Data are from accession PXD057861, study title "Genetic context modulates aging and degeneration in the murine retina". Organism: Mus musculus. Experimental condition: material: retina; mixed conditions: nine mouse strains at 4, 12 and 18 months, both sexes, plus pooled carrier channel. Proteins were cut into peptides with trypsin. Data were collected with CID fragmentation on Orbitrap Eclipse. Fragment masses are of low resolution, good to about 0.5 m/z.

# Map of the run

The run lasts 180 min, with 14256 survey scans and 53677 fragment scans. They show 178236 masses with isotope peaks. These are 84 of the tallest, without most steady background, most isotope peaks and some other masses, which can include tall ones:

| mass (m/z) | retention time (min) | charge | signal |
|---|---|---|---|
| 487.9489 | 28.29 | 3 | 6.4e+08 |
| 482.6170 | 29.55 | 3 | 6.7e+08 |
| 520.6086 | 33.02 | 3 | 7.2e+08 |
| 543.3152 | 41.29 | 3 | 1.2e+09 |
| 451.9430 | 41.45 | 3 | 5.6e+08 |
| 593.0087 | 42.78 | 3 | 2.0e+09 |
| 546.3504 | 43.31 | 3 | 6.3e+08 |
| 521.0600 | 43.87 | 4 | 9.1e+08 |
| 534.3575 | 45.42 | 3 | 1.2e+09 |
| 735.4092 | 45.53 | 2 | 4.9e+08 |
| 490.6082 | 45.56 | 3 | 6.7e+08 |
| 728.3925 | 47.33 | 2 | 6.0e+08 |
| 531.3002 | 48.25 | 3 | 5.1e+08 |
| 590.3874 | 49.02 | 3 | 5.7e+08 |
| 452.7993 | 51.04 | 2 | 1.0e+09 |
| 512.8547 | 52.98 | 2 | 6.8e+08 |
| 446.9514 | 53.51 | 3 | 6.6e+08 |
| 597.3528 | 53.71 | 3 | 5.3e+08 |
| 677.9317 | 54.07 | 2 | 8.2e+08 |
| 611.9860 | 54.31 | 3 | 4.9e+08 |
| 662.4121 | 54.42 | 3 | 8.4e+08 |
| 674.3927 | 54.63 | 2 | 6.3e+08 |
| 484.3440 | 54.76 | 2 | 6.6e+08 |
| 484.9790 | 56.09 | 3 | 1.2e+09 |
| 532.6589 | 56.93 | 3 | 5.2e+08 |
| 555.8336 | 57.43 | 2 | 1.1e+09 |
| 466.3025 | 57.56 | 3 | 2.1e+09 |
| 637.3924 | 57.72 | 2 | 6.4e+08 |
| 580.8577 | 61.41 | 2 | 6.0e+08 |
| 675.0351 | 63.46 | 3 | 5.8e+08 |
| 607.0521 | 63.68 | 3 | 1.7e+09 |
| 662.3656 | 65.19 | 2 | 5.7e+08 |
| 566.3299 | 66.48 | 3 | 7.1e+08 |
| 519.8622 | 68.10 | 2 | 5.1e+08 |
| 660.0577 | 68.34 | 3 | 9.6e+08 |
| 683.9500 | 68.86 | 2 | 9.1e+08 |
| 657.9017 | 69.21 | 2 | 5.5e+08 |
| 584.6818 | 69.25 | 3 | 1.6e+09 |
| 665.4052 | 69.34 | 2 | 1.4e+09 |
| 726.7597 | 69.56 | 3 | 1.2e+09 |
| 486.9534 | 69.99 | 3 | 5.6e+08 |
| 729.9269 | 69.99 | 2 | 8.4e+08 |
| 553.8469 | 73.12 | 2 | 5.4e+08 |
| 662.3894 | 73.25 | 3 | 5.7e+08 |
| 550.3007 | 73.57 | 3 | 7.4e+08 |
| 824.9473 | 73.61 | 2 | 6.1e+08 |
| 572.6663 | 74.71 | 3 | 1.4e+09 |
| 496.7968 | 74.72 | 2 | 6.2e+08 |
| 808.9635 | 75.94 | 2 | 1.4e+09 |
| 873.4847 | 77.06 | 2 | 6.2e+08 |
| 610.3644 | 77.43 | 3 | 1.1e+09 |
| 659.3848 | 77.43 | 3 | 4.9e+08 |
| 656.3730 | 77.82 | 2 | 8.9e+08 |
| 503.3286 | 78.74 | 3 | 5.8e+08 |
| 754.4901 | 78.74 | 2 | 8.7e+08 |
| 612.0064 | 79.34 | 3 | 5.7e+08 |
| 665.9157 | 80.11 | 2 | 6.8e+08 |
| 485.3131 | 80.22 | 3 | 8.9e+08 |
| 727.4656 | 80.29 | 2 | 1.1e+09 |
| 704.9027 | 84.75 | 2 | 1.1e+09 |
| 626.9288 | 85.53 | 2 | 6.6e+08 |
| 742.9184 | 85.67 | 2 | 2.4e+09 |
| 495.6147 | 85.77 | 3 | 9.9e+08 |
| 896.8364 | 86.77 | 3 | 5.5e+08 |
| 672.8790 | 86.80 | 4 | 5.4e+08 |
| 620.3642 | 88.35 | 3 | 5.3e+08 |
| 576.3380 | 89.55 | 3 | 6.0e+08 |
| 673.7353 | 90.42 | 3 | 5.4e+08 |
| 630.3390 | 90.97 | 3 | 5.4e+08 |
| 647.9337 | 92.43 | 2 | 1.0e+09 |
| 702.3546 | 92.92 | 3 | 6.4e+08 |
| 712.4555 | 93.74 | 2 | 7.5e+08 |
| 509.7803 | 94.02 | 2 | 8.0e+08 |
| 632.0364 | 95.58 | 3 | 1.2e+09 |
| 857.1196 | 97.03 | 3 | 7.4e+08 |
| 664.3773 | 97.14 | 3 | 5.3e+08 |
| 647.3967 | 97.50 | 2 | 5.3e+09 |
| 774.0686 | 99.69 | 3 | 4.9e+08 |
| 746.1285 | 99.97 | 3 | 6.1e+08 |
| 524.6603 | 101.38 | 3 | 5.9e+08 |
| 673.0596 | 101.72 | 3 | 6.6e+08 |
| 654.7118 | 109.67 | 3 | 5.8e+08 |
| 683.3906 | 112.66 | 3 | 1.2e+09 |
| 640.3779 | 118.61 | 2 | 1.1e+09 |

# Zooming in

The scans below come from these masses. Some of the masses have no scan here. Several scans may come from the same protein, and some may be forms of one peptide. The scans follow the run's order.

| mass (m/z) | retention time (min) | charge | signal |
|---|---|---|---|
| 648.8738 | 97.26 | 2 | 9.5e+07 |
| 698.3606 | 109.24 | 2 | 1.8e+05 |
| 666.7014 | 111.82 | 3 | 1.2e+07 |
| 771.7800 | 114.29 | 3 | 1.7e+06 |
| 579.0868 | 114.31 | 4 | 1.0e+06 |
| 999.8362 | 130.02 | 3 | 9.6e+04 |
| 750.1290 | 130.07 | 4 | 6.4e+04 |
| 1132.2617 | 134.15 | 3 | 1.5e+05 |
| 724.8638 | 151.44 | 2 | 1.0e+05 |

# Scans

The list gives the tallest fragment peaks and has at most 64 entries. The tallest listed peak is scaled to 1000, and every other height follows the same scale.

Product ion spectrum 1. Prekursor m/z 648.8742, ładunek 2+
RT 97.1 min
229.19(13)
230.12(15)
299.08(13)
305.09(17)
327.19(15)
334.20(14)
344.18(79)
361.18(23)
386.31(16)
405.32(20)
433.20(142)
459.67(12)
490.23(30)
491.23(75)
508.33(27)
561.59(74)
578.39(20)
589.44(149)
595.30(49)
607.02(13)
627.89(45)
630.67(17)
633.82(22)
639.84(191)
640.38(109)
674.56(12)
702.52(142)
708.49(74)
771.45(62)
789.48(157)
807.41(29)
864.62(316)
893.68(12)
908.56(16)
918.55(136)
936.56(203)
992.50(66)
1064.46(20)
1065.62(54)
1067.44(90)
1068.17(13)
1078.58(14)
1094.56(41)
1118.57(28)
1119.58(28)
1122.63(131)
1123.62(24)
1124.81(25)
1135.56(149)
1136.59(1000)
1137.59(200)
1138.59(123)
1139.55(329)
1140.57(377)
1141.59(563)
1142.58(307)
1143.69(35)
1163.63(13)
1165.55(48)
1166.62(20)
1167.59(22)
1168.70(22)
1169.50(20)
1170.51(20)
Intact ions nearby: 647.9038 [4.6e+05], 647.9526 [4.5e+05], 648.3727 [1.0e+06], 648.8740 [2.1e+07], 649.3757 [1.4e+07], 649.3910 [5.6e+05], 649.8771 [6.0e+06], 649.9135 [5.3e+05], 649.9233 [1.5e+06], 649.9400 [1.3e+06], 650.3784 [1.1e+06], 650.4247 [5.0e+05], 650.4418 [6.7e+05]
Explained peaks:
| m/z | ion |
|---|---|
| 361.18 | y(2) |
| 508.33 | y(3) |
| 595.30 | y(4) |
| 708.49 | y(5) |
| 807.41 | y(6) |
| 864.62 | y(7) |
| 589.44 | b(3) |
| 702.52 | b(4) |
| 789.48 | b(5) |
| 936.56 | b(6) |
| 1122.63 | b(7) |
| 344.18 | y(2)-NH3 |
| 491.23 | y(3)-NH3 |
| 578.39 | y(4)-NH3 |
| 771.45 | b(5)-H2O |
| 918.55 | b(6)-H2O |
| 405.32 | a(1) |
| 433.20 | b(1) or y(7)²⁺ |
| 639.84 | precursor-H2O²⁺ |
| 1123.62 | b(7) M+1 |
Best match: [TMTpro]-QGVLSFWR
Conf.: firm

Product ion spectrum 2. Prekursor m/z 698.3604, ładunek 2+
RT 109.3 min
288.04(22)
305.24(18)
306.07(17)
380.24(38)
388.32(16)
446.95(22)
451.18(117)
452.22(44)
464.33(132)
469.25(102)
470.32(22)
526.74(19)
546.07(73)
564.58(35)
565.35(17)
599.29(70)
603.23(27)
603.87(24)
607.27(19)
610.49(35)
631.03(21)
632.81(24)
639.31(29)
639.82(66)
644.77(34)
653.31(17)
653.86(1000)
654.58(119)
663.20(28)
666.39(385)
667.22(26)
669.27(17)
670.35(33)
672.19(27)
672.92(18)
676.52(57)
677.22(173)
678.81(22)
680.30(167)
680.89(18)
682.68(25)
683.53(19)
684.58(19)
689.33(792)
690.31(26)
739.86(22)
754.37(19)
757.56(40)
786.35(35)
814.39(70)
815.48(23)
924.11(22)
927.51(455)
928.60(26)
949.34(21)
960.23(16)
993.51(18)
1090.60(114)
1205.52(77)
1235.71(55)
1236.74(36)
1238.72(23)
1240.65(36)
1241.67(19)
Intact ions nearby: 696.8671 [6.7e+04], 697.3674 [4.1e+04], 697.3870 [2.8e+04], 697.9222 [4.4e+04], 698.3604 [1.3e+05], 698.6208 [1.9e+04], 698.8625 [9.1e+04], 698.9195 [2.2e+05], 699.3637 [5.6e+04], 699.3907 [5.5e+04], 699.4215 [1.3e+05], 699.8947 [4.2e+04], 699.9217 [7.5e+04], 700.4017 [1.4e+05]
Explained peaks:
| m/z | ion |
|---|---|
| 469.25 | y(4) |
| 639.31 | y(6) |
| 949.34 | y(8) |
| 610.49 | b(3) |
| 757.56 | b(4) |
| 814.39 | b(5) |
| 927.51 | b(6) |
| 1090.60 | b(7) |
| 1205.52 | b(8) |
| 288.04 | y(3)-H2O |
| 451.18 | y(4)-H2O |
| 689.33 | precursor-H2O²⁺ |
| 452.22 | y(4)-H2O M+1 |
| 470.32 | y(4) M+1 |
| 815.48 | b(5) M+1 |
| 928.60 | b(6) M+1 |
Best match: [TMTpro]-AAYFGIYDTA
Conf.: firm

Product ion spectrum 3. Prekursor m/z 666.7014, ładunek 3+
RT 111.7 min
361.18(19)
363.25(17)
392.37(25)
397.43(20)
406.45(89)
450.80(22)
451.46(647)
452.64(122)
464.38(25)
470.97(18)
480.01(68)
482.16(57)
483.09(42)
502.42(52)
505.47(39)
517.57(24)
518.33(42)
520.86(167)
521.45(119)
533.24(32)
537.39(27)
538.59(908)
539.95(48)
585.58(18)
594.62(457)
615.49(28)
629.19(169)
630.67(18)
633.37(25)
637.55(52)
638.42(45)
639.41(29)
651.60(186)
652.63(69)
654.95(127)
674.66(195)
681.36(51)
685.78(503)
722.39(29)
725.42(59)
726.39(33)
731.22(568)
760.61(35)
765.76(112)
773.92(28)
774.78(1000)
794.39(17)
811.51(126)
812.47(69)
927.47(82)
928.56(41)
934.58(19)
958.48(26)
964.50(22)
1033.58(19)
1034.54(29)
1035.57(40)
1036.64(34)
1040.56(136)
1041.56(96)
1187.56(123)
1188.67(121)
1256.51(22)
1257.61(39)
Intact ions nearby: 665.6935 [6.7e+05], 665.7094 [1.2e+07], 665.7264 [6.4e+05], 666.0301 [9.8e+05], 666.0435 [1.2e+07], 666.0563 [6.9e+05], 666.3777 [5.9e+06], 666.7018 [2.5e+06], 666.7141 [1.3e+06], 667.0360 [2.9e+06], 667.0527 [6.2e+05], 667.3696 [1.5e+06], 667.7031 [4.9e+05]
Explained peaks:
| m/z | ion |
|---|---|
| 451.46 | y(1) |
| 538.59 | y(2) |
| 651.60 | y(3) |
| 811.51 | y(4) |
| 406.45 | y(4)²⁺ |
| 958.48 | y(5) |
| 637.55 | y(8)²⁺ |
| 392.37 | b(1) |
| 505.47 | b(2) |
| 725.42 | b(4) |
| 927.47 | b(6) |
| 464.38 | b(6)²⁺ |
| 1040.56 | b(7) |
| 520.86 | b(7)²⁺ |
| 1187.56 | b(8) |
| 594.62 | b(8)²⁺ |
| 674.66 | b(9)²⁺ |
| 731.22 | b(10)²⁺ |
| 774.78 | b(11)²⁺ |
| 633.37 | y(3)-H2O |
| 452.64 | y(1) M+1 |
| 652.63 | y(3) M+1 |
| 726.39 | b(4) M+1 |
| 928.56 | b(6) M+1 |
| 1041.56 | b(7) M+1 |
Best match: [TMTpro]-SIGYSDLFC[Carbamidomethyl]LSK[TMTpro]
Conf.: fair
Close rivals: [TMTpro]-SLGYSDLFC[Carbamidomethyl]LSK[TMTpro] - speculative
Mass alone cannot separate the I and L versions.

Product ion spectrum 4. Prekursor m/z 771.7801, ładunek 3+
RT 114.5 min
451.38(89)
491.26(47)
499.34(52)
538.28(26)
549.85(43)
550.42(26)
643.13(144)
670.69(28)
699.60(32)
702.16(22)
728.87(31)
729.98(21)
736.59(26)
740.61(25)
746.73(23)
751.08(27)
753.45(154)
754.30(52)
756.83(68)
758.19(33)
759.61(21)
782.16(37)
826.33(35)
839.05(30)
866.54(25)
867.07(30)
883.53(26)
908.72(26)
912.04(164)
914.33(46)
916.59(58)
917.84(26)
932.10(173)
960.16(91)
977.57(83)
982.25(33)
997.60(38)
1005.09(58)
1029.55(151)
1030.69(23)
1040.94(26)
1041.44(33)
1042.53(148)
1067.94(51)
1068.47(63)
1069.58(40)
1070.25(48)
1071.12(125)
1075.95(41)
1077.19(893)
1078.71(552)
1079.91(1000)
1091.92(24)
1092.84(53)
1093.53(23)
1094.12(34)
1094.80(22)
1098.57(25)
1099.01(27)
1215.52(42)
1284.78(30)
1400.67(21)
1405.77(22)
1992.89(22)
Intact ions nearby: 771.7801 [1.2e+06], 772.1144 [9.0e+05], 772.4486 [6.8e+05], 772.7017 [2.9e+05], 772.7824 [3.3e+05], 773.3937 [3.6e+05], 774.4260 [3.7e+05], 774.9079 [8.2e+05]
Explained peaks:
| m/z | ion |
|---|---|
| 451.38 | y(1) |
| 883.53 | y(2) |
| 997.60 | y(3) |
| 499.34 | y(3)²⁺ |
| 1284.78 | y(5) |
| 643.13 | y(5)²⁺ |
| 699.60 | y(6)²⁺ |
| 912.04 | y(9)²⁺ |
| 491.26 | b(1) |
| 753.45 | b(3) |
| 916.59 | b(4) |
| 1029.55 | b(5) |
| 1215.52 | b(6) |
| 932.10 | b(9)²⁺ |
| 754.30 | b(3) M+1 |
| 1030.69 | b(5) M+1 |
Best match: [TMTpro]-WFDYLWTNK[TMTpro]K[TMTpro]
Conf.: firm

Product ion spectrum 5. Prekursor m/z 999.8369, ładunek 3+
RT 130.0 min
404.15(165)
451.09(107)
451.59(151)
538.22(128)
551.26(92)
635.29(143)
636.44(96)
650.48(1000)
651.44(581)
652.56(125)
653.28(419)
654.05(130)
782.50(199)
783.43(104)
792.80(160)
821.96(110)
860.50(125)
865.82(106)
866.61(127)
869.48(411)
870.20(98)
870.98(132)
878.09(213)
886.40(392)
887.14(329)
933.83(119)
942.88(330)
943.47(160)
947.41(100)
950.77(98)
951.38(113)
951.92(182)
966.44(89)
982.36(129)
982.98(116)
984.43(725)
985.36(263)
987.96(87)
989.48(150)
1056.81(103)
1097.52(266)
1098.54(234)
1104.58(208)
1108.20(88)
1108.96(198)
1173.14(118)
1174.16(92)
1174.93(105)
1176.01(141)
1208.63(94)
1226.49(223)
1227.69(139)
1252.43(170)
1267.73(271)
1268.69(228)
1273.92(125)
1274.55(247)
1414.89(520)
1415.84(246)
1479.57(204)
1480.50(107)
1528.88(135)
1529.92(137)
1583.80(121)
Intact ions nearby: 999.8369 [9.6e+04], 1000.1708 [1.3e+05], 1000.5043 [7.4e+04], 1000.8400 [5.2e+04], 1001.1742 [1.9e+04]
Explained peaks:
| m/z | ion |
|---|---|
| 451.09 | y(1) |
| 538.22 | y(2) |
| 653.28 | y(3) |
| 782.50 | y(4) |
| 869.48 | y(5) |
| 984.43 | y(6) |
| 1097.52 | y(7) |
| 1226.49 | y(8) |
| 1583.80 | y(11) |
| 792.80 | y(11)²⁺ |
| 865.82 | y(12)²⁺ |
| 947.41 | y(13)²⁺ |
| 1174.93 | y(17)²⁺ |
| 404.15 | b(1) |
| 551.26 | b(2) |
| 650.48 | b(3) |
| 860.50 | b(5) |
| 989.48 | b(6) |
| 1104.58 | b(7) |
| 1267.73 | b(8) |
| 1414.89 | b(9) |
| 1528.88 | b(10) |
| 821.96 | b(11)²⁺ |
| 886.40 | b(12)²⁺ |
| 951.38 | b(13)²⁺ |
| 1108.96 | b(16)²⁺ |
| 1173.14 | b(17)²⁺ |
| 1274.55 | b(19)²⁺ |
| 635.29 | y(3)-H2O |
| 966.44 | y(6)-H2O |
| 1208.63 | y(8)-H2O |
| 783.43 | y(4) M+1 |
| 985.36 | y(6) M+1 |
| 1098.54 | y(7) M+1 |
| 1227.69 | y(8) M+1 |
| 1268.69 | b(8) M+1 |
| 1415.84 | b(9) M+1 |
| 1529.92 | b(10) M+1 |
Best match: [TMTpro]-VFVPIEDYFNNEELDSEDSK[TMTpro]
Conf.: firm

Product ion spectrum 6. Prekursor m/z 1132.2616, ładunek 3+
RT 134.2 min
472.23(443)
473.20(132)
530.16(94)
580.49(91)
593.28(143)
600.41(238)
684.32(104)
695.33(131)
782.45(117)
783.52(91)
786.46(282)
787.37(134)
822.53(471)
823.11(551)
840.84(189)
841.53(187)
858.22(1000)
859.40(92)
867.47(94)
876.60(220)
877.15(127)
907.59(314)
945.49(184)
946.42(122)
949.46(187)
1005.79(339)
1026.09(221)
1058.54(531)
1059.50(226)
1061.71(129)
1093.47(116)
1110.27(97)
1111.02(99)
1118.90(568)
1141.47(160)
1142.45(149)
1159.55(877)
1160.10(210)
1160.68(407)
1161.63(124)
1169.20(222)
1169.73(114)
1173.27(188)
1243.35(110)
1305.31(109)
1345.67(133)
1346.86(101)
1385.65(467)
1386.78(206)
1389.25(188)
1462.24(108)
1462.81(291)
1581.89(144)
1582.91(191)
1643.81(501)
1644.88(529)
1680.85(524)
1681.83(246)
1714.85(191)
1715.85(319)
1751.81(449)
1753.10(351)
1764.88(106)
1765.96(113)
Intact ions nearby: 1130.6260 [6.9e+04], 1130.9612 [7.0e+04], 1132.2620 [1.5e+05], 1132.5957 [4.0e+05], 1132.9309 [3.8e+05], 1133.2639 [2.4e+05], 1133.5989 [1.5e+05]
Explained peaks:
| m/z | ion |
|---|---|
| 472.23 | y(4) |
| 600.41 | y(5) |
| 786.46 | y(7) |
| 949.46 | y(8) |
| 1345.67 | y(11) |
| 1643.81 | y(14) |
| 822.53 | y(14)²⁺ |
| 1714.85 | y(15) |
| 858.22 | y(15)²⁺ |
| 907.59 | y(16)²⁺ |
| 1005.79 | y(18)²⁺ |
| 1118.90 | y(20)²⁺ |
| 1169.20 | y(21)²⁺ |
| 782.45 | b(4) |
| 945.49 | b(5) |
| 1058.54 | b(6) |
| 1159.55 | b(7) |
| 1385.65 | b(9) |
| 1581.89 | b(11) |
| 1680.85 | b(12) |
| 1751.81 | b(13) |
| 876.60 | b(13)²⁺ |
| 1305.31 | b(20)²⁺ |
| 1462.24 | b(23)²⁺ |
| 1160.10 | y(21)-H2O²⁺ |
| 1141.47 | b(7)-H2O |
| 867.47 | b(13)-H2O²⁺ |
| 1389.25 | b(22)-H2O²⁺ |
| 473.20 | y(4) M+1 |
| 787.37 | y(7) M+1 |
| 946.42 | b(5) M+1 |
| 1059.50 | b(6) M+1 |
| 1346.86 | y(11) M+1 |
| 1386.78 | b(9) M+1 |
| 1644.88 | y(14) M+1 |
| 1681.83 | b(12) M+1 |
Best match: [TMTpro]-NDTFYLTPEPVVAPNSPIWYSVQPISR
Conf.: firm

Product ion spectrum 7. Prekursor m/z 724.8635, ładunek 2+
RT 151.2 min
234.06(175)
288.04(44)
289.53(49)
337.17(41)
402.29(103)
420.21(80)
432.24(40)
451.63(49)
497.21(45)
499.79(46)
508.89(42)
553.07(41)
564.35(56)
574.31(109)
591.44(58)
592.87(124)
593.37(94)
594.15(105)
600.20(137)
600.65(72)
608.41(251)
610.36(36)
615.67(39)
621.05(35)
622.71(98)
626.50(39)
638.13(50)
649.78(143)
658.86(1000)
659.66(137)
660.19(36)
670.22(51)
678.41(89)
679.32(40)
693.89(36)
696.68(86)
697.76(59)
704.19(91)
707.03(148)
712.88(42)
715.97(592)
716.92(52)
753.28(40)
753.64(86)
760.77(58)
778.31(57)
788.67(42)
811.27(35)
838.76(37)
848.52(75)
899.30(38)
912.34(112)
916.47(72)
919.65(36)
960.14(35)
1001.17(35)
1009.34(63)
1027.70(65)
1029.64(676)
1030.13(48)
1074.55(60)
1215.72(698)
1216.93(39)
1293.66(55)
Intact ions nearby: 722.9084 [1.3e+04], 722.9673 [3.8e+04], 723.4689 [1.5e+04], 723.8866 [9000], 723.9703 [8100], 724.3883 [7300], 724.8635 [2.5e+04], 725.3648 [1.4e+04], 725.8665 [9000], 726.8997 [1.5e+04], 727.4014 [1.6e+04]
Against scan 4, the neutral mass is about 864.61 Da lighter. Shared peaks include that scan's b(3), b(4), b(5) and b(6). Shifted by that mass: scan 4's y(5) to 420.21 (y(3) here).
Explained peaks:
| m/z | ion |
|---|---|
| 234.06 | y(2) |
| 420.21 | y(3) |
| 696.68 | y(5) |
| 753.64 | b(3) |
| 916.47 | b(4) |
| 1029.64 | b(5) |
| 1215.72 | b(6) |
| 402.29 | y(3)-H2O |
| 678.41 | y(5)-H2O |
| 610.36 | a(2) |
| 715.97 | precursor-H2O²⁺ |
Best match: [TMTpro]-WFDYLWTN
Conf.: good

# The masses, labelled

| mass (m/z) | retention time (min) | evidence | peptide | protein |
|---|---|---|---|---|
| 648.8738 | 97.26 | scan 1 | [TMTpro]-QGVLSFWR | Slc25a5 |
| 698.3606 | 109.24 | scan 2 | [TMTpro]-AAYFGIYDTA | Slc25a5 |
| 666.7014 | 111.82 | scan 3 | [TMTpro]-SIGYSDLFC[Carbamidomethyl]LSK[TMTpro] (I or L uncertain) | Cnga1 (or a close relative) |
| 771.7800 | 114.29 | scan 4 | [TMTpro]-WFDYLWTNK[TMTpro]K[TMTpro] | Cnga1 (or a close relative) |
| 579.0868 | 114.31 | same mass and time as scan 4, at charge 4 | [TMTpro]-WFDYLWTNK[TMTpro]K[TMTpro] | Cnga1 (or a close relative) |
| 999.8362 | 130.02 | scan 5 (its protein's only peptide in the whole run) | [TMTpro]-VFVPIEDYFNNEELDSEDSK[TMTpro] | Orc3 (rests on one peptide) |
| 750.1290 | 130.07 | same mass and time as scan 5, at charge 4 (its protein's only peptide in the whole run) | [TMTpro]-VFVPIEDYFNNEELDSEDSK[TMTpro] | Orc3 (rests on one peptide) |
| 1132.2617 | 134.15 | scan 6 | [TMTpro]-NDTFYLTPEPVVAPNSPIWYSVQPISR | Qrich1 |
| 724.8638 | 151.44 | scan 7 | [TMTpro]-WFDYLWTN | Cnga1 (or a close relative) |

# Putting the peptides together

- Scans 1 and 2: 2 peptides of ADP/ATP translocase 2 (Slc25a5, P51881). These scans cover residues 65-72 and 189-198 of its 298 residues.
- Scans 3, 4 and 7: 3 peptides of Cyclic nucleotide-gated channel alpha-1 (Cnga1, P29974). These scans cover residues 429-438 and 559-570 of its 684 residues. Each could also come from a close relative.